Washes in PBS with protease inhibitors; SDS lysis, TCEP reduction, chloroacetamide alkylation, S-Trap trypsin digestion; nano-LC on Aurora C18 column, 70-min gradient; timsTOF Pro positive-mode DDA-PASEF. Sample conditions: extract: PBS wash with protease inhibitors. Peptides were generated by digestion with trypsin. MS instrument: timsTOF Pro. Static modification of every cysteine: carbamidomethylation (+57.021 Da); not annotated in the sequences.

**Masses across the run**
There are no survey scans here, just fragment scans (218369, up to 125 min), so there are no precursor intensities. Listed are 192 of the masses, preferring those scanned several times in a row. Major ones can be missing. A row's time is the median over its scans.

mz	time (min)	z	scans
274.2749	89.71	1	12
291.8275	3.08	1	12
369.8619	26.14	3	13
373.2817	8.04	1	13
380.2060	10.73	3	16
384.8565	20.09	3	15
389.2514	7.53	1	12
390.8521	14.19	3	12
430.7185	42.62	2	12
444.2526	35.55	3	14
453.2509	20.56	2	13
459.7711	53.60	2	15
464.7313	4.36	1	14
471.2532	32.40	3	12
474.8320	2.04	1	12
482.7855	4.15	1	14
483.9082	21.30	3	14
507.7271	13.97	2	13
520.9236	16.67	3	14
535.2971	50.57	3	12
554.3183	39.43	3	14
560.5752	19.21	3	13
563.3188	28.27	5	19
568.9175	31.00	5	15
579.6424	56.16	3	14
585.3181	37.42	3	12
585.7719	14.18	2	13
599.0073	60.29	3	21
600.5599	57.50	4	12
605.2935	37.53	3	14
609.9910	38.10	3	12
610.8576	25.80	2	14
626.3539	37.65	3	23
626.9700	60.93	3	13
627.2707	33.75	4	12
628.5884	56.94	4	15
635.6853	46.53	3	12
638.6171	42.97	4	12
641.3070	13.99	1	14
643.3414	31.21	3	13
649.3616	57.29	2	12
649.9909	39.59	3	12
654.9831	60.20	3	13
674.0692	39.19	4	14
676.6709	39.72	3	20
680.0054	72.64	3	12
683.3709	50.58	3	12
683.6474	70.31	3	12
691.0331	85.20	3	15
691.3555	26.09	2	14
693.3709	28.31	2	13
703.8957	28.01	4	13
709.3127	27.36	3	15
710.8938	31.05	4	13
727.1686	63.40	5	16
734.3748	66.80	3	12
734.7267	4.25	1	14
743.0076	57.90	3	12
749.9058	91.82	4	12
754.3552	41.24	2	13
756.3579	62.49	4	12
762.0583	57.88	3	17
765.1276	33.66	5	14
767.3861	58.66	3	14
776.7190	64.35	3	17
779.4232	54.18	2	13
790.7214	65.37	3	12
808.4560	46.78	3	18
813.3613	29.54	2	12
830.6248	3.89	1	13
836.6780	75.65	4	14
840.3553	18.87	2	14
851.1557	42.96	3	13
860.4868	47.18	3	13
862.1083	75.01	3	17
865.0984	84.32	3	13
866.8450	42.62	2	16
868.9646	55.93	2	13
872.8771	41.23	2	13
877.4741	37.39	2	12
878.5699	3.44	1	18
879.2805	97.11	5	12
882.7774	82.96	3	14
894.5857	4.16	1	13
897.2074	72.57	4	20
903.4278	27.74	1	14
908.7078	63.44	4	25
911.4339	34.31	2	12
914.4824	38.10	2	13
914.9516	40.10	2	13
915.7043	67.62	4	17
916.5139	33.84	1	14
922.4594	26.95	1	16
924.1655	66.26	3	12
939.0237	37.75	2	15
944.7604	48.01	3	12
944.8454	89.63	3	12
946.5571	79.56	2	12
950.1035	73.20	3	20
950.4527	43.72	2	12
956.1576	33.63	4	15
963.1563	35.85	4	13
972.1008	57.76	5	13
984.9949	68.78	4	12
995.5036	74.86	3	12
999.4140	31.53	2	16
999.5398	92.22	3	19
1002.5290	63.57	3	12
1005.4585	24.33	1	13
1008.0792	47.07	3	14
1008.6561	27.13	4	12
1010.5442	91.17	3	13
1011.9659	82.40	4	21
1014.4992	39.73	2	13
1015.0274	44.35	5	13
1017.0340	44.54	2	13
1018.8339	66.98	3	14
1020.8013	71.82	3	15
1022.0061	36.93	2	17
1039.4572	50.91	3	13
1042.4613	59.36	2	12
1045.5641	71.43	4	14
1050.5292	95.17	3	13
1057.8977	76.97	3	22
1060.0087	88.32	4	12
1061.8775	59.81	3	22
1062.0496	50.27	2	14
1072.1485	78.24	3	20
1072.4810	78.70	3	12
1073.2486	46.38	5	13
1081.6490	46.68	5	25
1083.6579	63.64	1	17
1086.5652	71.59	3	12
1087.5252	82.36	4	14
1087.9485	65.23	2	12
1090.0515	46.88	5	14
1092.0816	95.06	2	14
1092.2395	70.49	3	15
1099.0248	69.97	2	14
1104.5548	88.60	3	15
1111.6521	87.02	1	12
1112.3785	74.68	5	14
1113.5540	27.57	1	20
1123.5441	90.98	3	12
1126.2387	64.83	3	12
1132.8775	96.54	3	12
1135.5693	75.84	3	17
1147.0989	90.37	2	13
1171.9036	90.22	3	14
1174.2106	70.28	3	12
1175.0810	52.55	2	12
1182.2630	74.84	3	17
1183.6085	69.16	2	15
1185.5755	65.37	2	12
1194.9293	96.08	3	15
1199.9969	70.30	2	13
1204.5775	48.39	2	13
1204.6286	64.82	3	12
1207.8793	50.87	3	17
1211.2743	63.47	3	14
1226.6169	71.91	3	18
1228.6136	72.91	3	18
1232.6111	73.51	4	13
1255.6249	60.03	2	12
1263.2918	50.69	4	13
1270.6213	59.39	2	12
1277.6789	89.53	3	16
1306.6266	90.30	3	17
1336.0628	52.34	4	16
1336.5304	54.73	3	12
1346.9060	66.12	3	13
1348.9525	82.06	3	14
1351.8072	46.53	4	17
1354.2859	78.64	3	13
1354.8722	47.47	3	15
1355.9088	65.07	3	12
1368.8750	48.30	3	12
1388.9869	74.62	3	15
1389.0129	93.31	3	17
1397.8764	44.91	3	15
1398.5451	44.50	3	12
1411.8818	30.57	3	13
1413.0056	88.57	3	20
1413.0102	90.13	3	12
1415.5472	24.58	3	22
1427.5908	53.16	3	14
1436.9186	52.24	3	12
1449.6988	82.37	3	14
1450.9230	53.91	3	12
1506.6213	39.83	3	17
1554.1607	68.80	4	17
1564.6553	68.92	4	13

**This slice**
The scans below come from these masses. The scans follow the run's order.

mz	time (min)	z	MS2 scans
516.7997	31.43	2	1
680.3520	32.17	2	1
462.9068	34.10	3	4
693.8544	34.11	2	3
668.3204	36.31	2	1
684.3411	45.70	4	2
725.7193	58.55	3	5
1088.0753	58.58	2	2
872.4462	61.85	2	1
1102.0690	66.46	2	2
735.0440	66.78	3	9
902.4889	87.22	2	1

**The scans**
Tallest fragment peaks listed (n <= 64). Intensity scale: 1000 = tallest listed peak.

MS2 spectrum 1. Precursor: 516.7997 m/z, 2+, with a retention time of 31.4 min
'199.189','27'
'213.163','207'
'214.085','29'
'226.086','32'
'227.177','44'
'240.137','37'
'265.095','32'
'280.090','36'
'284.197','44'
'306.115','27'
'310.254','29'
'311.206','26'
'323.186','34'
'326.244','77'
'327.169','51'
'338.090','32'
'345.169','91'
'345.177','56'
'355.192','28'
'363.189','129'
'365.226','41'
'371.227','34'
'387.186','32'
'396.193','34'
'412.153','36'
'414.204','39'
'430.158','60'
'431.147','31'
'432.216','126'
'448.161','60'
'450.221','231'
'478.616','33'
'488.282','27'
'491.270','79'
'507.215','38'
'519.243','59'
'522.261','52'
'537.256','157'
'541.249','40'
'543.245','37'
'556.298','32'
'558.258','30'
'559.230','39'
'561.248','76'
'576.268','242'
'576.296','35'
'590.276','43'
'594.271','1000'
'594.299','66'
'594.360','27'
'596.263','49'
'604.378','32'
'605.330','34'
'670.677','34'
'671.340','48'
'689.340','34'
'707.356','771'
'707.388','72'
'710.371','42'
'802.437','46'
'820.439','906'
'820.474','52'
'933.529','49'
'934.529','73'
Peptide: VILIGSSSEK
Posterior probability: 99%
Assigned peaks:
m/z 213.163: b2
m/z 227.177: IL internal
m/z 284.197: LIG internal
m/z 326.244: b3
m/z 345.177: y3-H2O
m/z 363.189: y3
m/z 371.227: LIGS internal
m/z 432.216: y4-H2O
m/z 450.221: y4
m/z 519.243: y5-H2O
m/z 537.256: y5
m/z 576.268: y6-H2O
m/z 594.271: y6
m/z 689.340: y7-H2O
m/z 707.356: y7
m/z 802.437: y8-H2O
m/z 820.439: y8
m/z 933.529: y9

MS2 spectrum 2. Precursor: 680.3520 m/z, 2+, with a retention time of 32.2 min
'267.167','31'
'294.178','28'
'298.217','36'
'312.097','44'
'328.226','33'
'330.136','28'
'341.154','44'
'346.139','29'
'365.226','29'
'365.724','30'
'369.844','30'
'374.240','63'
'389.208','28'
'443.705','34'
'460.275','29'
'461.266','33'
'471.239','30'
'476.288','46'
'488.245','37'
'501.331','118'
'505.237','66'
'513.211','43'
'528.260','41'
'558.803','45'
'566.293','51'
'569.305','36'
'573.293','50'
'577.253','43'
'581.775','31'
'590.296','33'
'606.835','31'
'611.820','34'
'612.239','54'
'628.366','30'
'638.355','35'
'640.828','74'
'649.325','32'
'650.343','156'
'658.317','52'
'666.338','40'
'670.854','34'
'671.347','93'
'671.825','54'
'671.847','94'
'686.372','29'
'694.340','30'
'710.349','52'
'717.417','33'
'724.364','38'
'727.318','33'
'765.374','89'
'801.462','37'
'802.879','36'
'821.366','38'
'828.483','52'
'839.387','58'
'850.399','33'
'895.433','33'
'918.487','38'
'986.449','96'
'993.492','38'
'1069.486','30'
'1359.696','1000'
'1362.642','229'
Peptide: HKTDLN[Deamidated]FENLK
Posterior probability: 98%
Assigned peaks:
m/z 374.240: y3
m/z 488.245: y8-H2O++
m/z 611.820: y10++
m/z 650.343: y5
m/z 671.347: precursor-H2O++
m/z 671.825: precursor-NH3++
m/z 671.847: precursor-H2O++ 13C
m/z 710.349: b6
m/z 765.374: y6
m/z 986.449: b8
m/z 993.492: y8
m/z 1359.696: precursor

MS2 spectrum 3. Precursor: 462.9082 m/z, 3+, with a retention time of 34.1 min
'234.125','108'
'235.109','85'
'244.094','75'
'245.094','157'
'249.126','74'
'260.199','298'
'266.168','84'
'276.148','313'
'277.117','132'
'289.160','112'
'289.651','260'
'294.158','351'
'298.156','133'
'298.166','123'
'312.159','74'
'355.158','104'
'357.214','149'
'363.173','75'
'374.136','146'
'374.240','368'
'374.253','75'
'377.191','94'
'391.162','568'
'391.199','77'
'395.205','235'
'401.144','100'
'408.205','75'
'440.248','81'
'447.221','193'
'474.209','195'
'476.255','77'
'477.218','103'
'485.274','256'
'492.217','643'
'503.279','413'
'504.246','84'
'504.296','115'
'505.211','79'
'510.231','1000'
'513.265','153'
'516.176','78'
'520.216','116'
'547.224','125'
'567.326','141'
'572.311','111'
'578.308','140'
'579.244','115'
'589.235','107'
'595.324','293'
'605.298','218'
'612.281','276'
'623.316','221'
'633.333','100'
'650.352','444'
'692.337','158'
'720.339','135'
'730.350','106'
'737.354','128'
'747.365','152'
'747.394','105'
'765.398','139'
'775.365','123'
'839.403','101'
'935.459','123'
Relative to scan 2, this peptide measures about 27.01 Da heavier. Shared peaks include that scan's y3 and y5. Moved by the same mass: scan 2's b6 to 737.354.
Peptide: [Formyl]-HKTDLNFENLK
Posterior probability: 75%
Could also be: HK[Formyl]TDLNFENLK [15%]
The site of the modification is ambiguous.
Assigned peaks, assuming the first:
m/z 244.094: EN internal
m/z 249.126: FE-CO internal
m/z 260.199: y2
m/z 276.148: b2-H2O
m/z 277.117: FE internal
m/z 294.158: b2
m/z 312.159: b5++
m/z 357.214: y3-NH3
m/z 374.240: y3
m/z 377.191: b3-H2O
m/z 391.162: NFE internal
m/z 395.205: b3
m/z 485.274: y4-H2O
m/z 492.217: b4-H2O
m/z 503.279: y4
m/z 504.246: LNFE internal
m/z 510.231: b4
m/z 595.324: a5
m/z 605.298: b5-H2O
m/z 612.281: b10-NH3++
m/z 623.316: b5
m/z 633.333: y5-NH3
m/z 650.352: y5
m/z 720.339: b6-NH3
m/z 737.354: b6
m/z 747.365: y6-NH3

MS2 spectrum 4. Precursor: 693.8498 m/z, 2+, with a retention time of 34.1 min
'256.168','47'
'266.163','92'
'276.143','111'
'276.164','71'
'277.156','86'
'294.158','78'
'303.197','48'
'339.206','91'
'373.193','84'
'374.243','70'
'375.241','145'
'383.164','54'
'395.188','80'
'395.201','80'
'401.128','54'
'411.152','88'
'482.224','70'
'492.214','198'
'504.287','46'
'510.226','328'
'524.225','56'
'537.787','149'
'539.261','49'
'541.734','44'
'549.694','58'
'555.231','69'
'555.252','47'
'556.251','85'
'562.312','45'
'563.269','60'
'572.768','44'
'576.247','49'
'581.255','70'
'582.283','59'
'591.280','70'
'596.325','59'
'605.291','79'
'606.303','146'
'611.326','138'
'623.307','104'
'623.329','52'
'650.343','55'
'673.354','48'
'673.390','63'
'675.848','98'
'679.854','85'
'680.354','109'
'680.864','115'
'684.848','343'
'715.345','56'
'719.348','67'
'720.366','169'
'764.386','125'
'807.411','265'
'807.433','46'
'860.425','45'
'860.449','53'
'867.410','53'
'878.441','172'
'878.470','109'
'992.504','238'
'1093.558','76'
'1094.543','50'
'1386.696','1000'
Peptide: [Formyl]-HKTDLNFENLK
Posterior probability: 90%
Assigned peaks:
m/z 266.163: a2
m/z 276.143: b2-H2O
m/z 294.158: b2
m/z 374.243: y3
m/z 395.201: b3
m/z 492.214: b4-H2O
m/z 510.226: b4
m/z 555.252: b9-H2O++
m/z 611.326: y10++
m/z 623.307: b5
m/z 650.343: y5
m/z 684.848: precursor-H2O++
m/z 719.348: b6-H2O
m/z 764.386: y6
m/z 860.449: y7-NH3
m/z 867.410: b7-NH3
m/z 992.504: y8
m/z 1093.558: y9
m/z 1386.696: precursor

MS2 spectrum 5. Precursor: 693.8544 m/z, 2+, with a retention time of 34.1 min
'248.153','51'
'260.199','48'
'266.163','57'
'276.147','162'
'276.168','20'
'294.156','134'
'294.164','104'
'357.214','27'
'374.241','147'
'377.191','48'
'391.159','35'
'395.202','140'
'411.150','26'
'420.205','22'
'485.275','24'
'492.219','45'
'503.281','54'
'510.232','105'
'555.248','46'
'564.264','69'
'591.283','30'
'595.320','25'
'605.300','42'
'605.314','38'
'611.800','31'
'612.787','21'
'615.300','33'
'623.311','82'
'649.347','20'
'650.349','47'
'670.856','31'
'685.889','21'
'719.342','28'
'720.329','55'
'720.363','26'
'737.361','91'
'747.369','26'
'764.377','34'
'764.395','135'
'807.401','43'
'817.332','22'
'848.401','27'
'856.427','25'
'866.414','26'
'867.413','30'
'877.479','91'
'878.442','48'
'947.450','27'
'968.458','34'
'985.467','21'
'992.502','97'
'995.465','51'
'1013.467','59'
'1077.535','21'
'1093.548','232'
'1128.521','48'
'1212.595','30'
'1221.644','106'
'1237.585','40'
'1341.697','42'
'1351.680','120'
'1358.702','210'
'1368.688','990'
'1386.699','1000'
The same precursor as scan 4 and at about the same time. Recurring here: that scan's b3, b4, b5, y3, y5, y6, y8 and y9.
Peptide: [Formyl]-HKTDLNFENLK
Posterior probability: 90%
Assigned peaks:
m/z 260.199: y2
m/z 266.163: a2
m/z 276.147: b2-H2O
m/z 294.156: b2
m/z 357.214: y3-NH3
m/z 374.241: y3
m/z 377.191: b3-H2O
m/z 391.159: NFE internal
m/z 395.202: b3
m/z 485.275: y4-H2O
m/z 492.219: b4-H2O
m/z 503.281: y4
m/z 510.232: b4
m/z 555.248: b9-H2O++
m/z 564.264: b9++
m/z 595.320: a5
m/z 605.300: b5-H2O
m/z 611.800: b10-H2O++
m/z 623.311: b5
m/z 650.349: y5
m/z 719.342: b6-H2O
m/z 720.329: b6-NH3
m/z 737.361: b6
m/z 747.369: y6-NH3
m/z 764.395: y6
m/z 866.414: b7-H2O
m/z 867.413: b7-NH3
m/z 877.479: y7
m/z 985.467: a8
m/z 992.502: y8
m/z 995.465: b8-H2O
m/z 1013.467: b8
m/z 1093.548: y9
m/z 1221.644: y10
m/z 1386.699: precursor

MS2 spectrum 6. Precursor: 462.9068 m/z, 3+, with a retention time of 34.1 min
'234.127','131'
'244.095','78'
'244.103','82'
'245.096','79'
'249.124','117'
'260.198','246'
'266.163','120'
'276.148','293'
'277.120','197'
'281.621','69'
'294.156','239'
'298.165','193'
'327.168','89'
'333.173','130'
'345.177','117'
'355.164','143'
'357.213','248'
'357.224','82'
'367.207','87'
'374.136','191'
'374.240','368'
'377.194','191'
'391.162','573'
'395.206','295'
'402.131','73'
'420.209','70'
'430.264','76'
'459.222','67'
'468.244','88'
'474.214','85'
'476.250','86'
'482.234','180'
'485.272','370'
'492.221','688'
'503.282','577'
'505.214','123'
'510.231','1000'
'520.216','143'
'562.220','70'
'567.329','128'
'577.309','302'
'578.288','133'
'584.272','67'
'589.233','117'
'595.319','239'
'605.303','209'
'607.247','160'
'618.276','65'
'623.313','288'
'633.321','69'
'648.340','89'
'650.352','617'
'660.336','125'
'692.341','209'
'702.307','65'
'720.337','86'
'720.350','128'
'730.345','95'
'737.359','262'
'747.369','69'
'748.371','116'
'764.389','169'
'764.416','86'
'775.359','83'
Same neutral mass as scan 5, at another charge and at about the same time. The peaks in common include that scan's b4, b5, b6, y2, y3, y4, y5 and y6.
Peptide: [Formyl]-HKTDLNFENLK
Posterior probability: 65%
Could also be: HK[Formyl]TDLNFENLK [20%]
The site of the modification is ambiguous.
Assigned peaks, assuming the first:
m/z 249.124: FE-CO internal
m/z 260.198: y2
m/z 266.163: a2
m/z 276.148: b2-H2O
m/z 277.120: FE internal
m/z 294.156: b2
m/z 327.168: KTD-H2O internal
m/z 345.177: KTD internal
m/z 357.213: y3-NH3
m/z 367.207: a3
m/z 374.240: y3
m/z 377.194: b3-H2O
m/z 391.162: NFE internal
m/z 395.206: b3
m/z 482.234: a4
m/z 485.272: y4-H2O
m/z 492.221: b4-H2O
m/z 503.282: y4
m/z 510.231: b4
m/z 595.319: a5
m/z 605.303: b5-H2O
m/z 623.313: b5
m/z 633.321: y5-NH3
m/z 650.352: y5
m/z 720.337: b6-NH3
m/z 737.359: b6
m/z 747.369: y6-NH3
m/z 764.389: y6

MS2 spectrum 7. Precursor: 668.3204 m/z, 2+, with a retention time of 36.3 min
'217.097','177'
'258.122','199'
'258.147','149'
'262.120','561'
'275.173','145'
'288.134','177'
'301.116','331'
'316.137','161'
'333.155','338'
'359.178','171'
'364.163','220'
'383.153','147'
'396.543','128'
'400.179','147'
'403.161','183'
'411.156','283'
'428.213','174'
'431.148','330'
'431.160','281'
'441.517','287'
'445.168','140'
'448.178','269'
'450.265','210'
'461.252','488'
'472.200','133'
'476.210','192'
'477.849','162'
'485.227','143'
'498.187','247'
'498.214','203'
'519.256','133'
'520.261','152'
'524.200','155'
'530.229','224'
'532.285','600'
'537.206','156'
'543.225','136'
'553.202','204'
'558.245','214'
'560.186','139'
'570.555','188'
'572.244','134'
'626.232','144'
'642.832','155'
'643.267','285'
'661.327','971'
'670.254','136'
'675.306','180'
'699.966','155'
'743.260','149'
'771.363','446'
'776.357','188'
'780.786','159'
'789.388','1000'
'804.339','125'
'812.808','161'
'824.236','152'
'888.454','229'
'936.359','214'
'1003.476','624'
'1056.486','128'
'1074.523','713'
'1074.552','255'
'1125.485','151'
Peptide: FNADVQEAWQK
Posterior probability: 99%
Assigned peaks:
m/z 258.122: AW internal
m/z 258.147: y2-NH3
m/z 262.120: b2
m/z 275.173: y2
m/z 333.155: b3
m/z 400.179: NADV internal
m/z 428.213: VQEA internal
m/z 431.160: b4-NH3
m/z 448.178: b4
m/z 461.252: y3
m/z 472.200: DVQE internal
m/z 530.229: b5-NH3
m/z 532.285: y4
m/z 661.327: y5
m/z 675.306: b6
m/z 776.357: a7
m/z 789.388: y6
m/z 804.339: b7
m/z 888.454: y7
m/z 1003.476: y8
m/z 1074.523: y9

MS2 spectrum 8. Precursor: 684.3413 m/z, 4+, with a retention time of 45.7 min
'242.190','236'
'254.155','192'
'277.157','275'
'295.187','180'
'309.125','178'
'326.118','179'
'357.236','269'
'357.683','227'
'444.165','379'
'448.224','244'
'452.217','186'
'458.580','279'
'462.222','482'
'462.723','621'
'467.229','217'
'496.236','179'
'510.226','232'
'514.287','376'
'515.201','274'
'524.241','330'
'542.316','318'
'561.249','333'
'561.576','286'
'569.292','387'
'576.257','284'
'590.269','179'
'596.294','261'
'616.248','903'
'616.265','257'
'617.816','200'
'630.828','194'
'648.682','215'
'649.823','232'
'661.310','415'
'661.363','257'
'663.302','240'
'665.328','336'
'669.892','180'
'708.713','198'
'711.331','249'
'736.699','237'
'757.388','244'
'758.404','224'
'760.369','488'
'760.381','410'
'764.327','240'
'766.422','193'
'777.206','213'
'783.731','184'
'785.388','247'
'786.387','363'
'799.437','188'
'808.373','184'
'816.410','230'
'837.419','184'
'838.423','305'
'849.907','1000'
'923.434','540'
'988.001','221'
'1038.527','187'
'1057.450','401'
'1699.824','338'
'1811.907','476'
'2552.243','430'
Peptide: ALSDHHVYLEGTLLKPNMVTAGHAC
Posterior probability: 90%
Assigned peaks:
m/z 254.155: b3-H2O
m/z 444.165: y4
m/z 462.222: b8++
m/z 515.201: y5
m/z 524.241: b5
m/z 616.248: y6
m/z 649.823: y12++
m/z 661.310: b6
m/z 760.369: b7
m/z 785.388: y15++
m/z 849.907: y16++
m/z 923.434: b8
m/z 988.001: y18++
m/z 1057.450: y10
m/z 1811.907: y17

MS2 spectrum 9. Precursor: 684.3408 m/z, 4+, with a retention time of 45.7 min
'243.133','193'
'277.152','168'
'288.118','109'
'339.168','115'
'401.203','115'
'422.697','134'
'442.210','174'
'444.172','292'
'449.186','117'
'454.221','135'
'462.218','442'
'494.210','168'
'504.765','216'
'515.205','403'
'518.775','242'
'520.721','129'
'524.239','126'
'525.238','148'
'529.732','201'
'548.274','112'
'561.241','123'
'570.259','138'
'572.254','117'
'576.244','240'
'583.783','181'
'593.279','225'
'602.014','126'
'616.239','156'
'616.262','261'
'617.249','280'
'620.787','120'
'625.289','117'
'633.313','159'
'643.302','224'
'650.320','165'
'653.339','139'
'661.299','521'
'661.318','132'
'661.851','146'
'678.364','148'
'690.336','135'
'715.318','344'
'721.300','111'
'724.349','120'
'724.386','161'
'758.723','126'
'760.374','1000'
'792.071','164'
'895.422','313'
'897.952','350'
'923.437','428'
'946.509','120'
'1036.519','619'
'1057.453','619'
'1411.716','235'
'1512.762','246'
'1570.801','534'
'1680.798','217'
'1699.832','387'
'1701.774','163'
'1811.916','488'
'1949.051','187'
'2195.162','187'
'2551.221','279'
Same precursor as scan 8 and at about the same time. The peaks in common include scan 8's b6, b7, b8, b8++, y4, y5, y10 and y17.
Peptide: ALSDHHVYLEGTLLKPNMVTAGHAC
Posterior probability: 99%
Assigned peaks:
m/z 243.133: LE internal
m/z 277.152: YL internal
m/z 288.118: EGT internal
m/z 401.203: LEGT internal
m/z 442.210: PNMV internal
m/z 444.172: y4
m/z 462.218: b8++
m/z 515.205: y5
m/z 520.721: y10-NH3++
m/z 524.239: b5
m/z 593.279: y11++
m/z 633.313: a6
m/z 643.302: b6-H2O
m/z 661.299: b6
m/z 715.318: y7
m/z 760.374: b7
m/z 897.952: y17-NH3++
m/z 923.437: b8
m/z 1036.519: b9
m/z 1057.453: y10
m/z 1411.716: y13
m/z 1512.762: y14
m/z 1680.798: y16-H2O
m/z 1811.916: y17

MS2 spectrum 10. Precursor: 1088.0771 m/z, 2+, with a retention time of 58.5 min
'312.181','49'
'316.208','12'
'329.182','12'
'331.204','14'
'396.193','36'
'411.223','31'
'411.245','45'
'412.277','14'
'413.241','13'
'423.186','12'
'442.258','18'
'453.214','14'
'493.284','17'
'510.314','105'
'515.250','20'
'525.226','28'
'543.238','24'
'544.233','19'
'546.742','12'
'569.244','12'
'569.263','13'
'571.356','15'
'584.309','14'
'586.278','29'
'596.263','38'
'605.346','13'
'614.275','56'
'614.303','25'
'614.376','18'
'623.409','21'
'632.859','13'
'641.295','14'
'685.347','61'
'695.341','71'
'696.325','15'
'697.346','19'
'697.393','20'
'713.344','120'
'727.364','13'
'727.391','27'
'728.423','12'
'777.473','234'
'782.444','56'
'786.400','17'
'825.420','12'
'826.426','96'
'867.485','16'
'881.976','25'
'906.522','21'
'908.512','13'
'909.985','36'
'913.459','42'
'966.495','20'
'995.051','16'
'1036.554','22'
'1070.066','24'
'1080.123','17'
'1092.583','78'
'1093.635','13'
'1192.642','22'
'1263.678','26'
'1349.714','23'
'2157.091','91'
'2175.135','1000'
Peptide: EGGLGEAVLSAVGEEPGIVVHR
Posterior probability: 99%
Assigned peaks:
m/z 312.181: y2
m/z 396.193: b5-H2O
m/z 411.245: y3
m/z 413.241: EAVL internal
m/z 493.284: y4-NH3
m/z 510.314: y4
m/z 525.226: b6-H2O
m/z 543.238: b6
m/z 586.278: a7
m/z 596.263: b7-H2O
m/z 614.275: b7
m/z 685.347: a8
m/z 695.341: b8-H2O
m/z 713.344: b8
m/z 777.473: y7
m/z 826.426: b9
m/z 906.522: y8
m/z 909.985: y18++
m/z 913.459: b10
m/z 966.495: b11-H2O
m/z 995.051: y20++
m/z 1092.583: y10
m/z 1349.714: y13
m/z 2175.135: precursor

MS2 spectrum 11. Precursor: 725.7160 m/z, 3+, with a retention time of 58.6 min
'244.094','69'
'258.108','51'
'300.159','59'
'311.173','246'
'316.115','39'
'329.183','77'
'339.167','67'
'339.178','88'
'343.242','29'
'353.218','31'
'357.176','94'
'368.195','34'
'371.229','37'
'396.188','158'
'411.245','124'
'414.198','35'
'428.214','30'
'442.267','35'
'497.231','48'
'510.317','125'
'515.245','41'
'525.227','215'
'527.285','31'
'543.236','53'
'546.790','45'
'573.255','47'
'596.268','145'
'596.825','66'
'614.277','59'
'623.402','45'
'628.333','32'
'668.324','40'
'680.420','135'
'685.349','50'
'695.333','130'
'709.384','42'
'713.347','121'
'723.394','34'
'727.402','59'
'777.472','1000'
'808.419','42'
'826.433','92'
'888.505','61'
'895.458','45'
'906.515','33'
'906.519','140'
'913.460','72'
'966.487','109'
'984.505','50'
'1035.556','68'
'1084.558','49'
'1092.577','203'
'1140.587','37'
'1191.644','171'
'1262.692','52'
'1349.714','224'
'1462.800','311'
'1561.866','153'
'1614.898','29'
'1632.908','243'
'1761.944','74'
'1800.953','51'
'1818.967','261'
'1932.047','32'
The same neutral mass as scan 10, at another charge and at about the same time. Shared peaks include that scan's b9, b10, y3, y4, y7, y8, y10 and y13.
Peptide: EGGLGEAVLSAVGEEPGIVVHR
Posterior probability: 99%
Assigned peaks:
m/z 244.094: b3
m/z 258.108: GEA internal
m/z 316.115: GEE internal
m/z 329.183: a4
m/z 339.167: b4-H2O
m/z 357.176: b4
m/z 371.229: AVLS internal
m/z 396.188: b5-H2O
m/z 411.245: y3
m/z 414.198: b5
m/z 510.317: y4
m/z 515.245: a6
m/z 525.227: b6-H2O
m/z 543.236: b6
m/z 546.790: y10++
m/z 596.268: b7-H2O
m/z 614.277: b7
m/z 623.402: y5
m/z 680.420: y6
m/z 685.349: a8
m/z 695.333: b8-H2O
m/z 713.347: b8
m/z 723.394: y14-NH3++
m/z 777.472: y7
m/z 808.419: b9-H2O
m/z 826.433: b9
m/z 888.505: y8-H2O
m/z 895.458: b10-H2O
m/z 906.515: y8
m/z 913.460: b10
m/z 966.487: b11-H2O
m/z 984.505: b11
m/z 1035.556: y9
m/z 1092.577: y10
m/z 1140.587: b13
m/z 1191.644: y11
m/z 1262.692: y12
m/z 1349.714: y13
m/z 1462.800: y14
m/z 1561.866: y15
m/z 1614.898: y16-H2O
m/z 1632.908: y16
m/z 1761.944: y17
m/z 1800.953: y18-H2O
m/z 1818.967: y18
m/z 1932.047: y19

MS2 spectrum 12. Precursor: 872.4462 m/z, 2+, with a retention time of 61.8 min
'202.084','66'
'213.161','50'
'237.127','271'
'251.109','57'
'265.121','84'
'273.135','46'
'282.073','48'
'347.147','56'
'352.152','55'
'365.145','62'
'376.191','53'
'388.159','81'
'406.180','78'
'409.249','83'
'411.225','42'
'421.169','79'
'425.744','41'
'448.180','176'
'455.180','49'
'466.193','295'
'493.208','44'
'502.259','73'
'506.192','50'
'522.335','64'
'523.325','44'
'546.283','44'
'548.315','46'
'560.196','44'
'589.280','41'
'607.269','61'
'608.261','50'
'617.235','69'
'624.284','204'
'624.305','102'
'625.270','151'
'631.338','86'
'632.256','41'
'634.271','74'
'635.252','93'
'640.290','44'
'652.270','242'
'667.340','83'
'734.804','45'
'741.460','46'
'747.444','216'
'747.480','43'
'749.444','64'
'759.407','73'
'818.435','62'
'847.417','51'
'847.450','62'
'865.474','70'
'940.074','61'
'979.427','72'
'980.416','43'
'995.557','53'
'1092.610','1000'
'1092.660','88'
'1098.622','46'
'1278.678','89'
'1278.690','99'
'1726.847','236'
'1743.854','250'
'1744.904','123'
Peptide: TYSNWPTFPQLYVK
Posterior probability: 99%
Assigned peaks:
m/z 202.084: SN internal
m/z 237.127: a2
m/z 265.121: b2
m/z 352.152: b3
m/z 365.145: YSN internal
m/z 409.249: y3
m/z 448.180: b4-H2O
m/z 466.193: b4
m/z 522.335: y4
m/z 624.284: a5
m/z 631.338: y10-NH3++
m/z 634.271: b5-H2O
m/z 635.252: b5-NH3
m/z 652.270: b5
m/z 747.444: y6
m/z 979.427: b8-H2O
m/z 980.416: b8-NH3
m/z 995.557: y8
m/z 1092.610: y9
m/z 1278.690: y10

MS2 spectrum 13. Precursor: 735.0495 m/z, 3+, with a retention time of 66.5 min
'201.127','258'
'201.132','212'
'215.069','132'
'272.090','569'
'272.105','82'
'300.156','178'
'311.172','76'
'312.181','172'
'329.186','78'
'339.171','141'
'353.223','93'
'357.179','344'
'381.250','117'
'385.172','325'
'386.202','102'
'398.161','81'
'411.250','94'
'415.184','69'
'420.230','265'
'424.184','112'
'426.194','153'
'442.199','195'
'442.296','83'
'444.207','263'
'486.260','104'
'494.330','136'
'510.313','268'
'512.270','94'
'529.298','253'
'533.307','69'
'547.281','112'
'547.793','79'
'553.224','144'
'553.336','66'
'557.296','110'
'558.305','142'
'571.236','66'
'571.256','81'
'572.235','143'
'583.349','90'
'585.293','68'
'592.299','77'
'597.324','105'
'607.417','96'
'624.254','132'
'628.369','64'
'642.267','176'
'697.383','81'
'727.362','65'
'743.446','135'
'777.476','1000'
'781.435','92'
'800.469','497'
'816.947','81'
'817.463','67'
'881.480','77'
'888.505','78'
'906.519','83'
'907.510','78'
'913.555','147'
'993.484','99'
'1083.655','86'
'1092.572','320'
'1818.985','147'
Against scan 10, the neutral mass is about 27.99 Da heavier. Recurring here: that scan's y2, y3, y4, y7, y8 and y10. Shifted by that mass: that scan's b6 to 571.236, b7 to 642.267.
Peptide: [Formyl]-EGGLGEAVLSAVGEEPGIVVHR
Posterior probability: 90%
Assigned peaks:
m/z 215.069: b2
m/z 272.090: b3
m/z 300.156: LGE internal
m/z 312.181: y2
m/z 357.179: a4
m/z 385.172: b4
m/z 411.250: y3
m/z 415.184: VGEE internal
m/z 424.184: b5-H2O
m/z 442.199: b5
m/z 510.313: y4
m/z 553.224: b6-H2O
m/z 571.236: b6
m/z 624.254: b7-H2O
m/z 642.267: b7
m/z 777.476: y7
m/z 781.435: y15++
m/z 816.947: y16++
m/z 881.480: y17++
m/z 888.505: y8-H2O
m/z 906.519: y8
m/z 1092.572: y10
m/z 1818.985: y18

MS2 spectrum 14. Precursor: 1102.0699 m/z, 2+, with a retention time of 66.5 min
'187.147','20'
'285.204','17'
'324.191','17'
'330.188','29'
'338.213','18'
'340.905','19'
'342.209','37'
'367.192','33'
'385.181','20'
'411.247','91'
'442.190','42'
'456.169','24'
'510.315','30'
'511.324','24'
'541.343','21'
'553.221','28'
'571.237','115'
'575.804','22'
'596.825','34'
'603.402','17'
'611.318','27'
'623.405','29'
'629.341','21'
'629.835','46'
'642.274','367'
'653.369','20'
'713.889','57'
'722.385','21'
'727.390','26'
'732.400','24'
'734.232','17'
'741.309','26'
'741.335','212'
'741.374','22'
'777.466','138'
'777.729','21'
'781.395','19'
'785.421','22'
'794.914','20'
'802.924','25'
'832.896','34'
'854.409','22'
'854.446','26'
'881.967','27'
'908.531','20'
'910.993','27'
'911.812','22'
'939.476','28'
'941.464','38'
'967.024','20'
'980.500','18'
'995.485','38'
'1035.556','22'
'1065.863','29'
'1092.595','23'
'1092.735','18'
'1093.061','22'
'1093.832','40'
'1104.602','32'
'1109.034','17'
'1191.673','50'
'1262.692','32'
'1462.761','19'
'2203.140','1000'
Same neutral mass as scan 13, in a different charge state and at about the same time. The peaks in common include scan 13's b5, b6, b7, y3, y4, y7 and y10.
Peptide: [Formyl]-EGGLGEAVLSAVGEEPGIVVHR
Posterior probability: 90%
Assigned peaks:
m/z 411.247: y3
m/z 442.190: b5
m/z 510.315: y4
m/z 553.221: b6-H2O
m/z 571.237: b6
m/z 623.405: y5
m/z 642.274: b7
m/z 741.335: b8
m/z 777.466: y7
m/z 854.409: b9
m/z 941.464: b10
m/z 1035.556: y9
m/z 1092.595: y10
m/z 1093.061: precursor-H2O++
m/z 1262.692: y12
m/z 2203.140: precursor

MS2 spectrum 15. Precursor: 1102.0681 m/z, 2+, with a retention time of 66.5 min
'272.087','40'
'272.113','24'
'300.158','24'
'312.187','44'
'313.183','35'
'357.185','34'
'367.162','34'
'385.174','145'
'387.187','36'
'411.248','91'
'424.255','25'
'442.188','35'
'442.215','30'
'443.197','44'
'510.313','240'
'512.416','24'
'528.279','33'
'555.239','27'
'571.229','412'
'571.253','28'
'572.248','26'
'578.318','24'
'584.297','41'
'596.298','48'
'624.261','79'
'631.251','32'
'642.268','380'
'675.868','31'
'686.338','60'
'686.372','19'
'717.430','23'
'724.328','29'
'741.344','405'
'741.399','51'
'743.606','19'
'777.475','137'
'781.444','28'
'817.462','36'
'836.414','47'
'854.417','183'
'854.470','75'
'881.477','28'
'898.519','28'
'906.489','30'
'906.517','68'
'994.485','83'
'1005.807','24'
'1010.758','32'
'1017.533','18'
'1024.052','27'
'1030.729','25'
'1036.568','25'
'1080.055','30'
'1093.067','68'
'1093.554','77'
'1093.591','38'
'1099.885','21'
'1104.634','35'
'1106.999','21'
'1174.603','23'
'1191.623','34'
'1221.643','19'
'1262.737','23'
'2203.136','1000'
The same precursor as scan 14 and at about the same time. Shared peaks include that scan's b5, b6, b7, b8, b9, y3, y4 and y7.
Peptide: [Formyl]-EGGLGEAVLSAVGEEPGIVVHR
Posterior probability: 90%
Assigned peaks:
m/z 272.087: b3
m/z 367.162: b4-H2O
m/z 385.174: b4
m/z 411.248: y3
m/z 442.188: b5
m/z 510.313: y4
m/z 571.229: b6
m/z 624.261: b7-H2O
m/z 642.268: b7
m/z 741.344: b8
m/z 777.475: y7
m/z 781.444: y15++
m/z 836.414: b9-H2O
m/z 854.417: b9
m/z 881.477: y17++
m/z 906.517: y8
m/z 994.485: b11-H2O
m/z 1017.533: y9-H2O
m/z 1093.067: precursor-H2O++
m/z 1093.554: precursor-NH3++
m/z 1174.603: y11-NH3
m/z 2203.136: precursor

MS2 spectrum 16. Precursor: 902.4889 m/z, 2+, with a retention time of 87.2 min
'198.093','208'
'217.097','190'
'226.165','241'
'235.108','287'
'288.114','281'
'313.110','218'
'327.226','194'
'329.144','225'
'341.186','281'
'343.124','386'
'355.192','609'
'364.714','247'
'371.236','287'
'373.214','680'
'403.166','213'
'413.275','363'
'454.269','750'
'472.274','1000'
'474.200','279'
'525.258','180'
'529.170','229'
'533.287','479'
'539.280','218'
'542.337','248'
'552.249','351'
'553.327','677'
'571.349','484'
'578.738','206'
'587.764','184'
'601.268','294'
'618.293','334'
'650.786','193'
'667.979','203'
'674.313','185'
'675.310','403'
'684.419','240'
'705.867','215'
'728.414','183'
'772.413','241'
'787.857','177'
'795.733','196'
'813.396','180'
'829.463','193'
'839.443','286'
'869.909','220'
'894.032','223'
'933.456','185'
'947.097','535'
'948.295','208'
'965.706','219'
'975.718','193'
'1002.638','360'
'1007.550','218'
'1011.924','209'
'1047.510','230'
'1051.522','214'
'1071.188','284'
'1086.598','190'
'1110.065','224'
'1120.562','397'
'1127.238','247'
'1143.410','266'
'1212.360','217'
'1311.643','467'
Peptide: TGTIVVIDMLIDSIDAK
Posterior probability: 90%
Assigned peaks:
m/z 355.192: b4-H2O
m/z 373.214: b4
m/z 413.275: TIVV internal
m/z 454.269: b5-H2O
m/z 472.274: b5
m/z 533.287: y5
m/z 553.327: b6-H2O
m/z 571.349: b6
m/z 684.419: b7
m/z 1120.562: y10

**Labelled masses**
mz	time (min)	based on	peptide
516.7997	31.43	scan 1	VILIGSSSEK
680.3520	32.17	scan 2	HKTDLN[Deamidated]FENLK
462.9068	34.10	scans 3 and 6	[Formyl]-HKTDLNFENLK (site uncertain)
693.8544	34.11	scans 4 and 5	[Formyl]-HKTDLNFENLK
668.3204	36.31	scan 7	FNADVQEAWQK
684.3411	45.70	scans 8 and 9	ALSDHHVYLEGTLLKPNMVTAGHAC
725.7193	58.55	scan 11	EGGLGEAVLSAVGEEPGIVVHR
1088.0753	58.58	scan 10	EGGLGEAVLSAVGEEPGIVVHR
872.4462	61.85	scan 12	TYSNWPTFPQLYVK
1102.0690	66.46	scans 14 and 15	[Formyl]-EGGLGEAVLSAVGEEPGIVVHR
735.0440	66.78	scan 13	[Formyl]-EGGLGEAVLSAVGEEPGIVVHR
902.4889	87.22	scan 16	TGTIVVIDMLIDSIDAK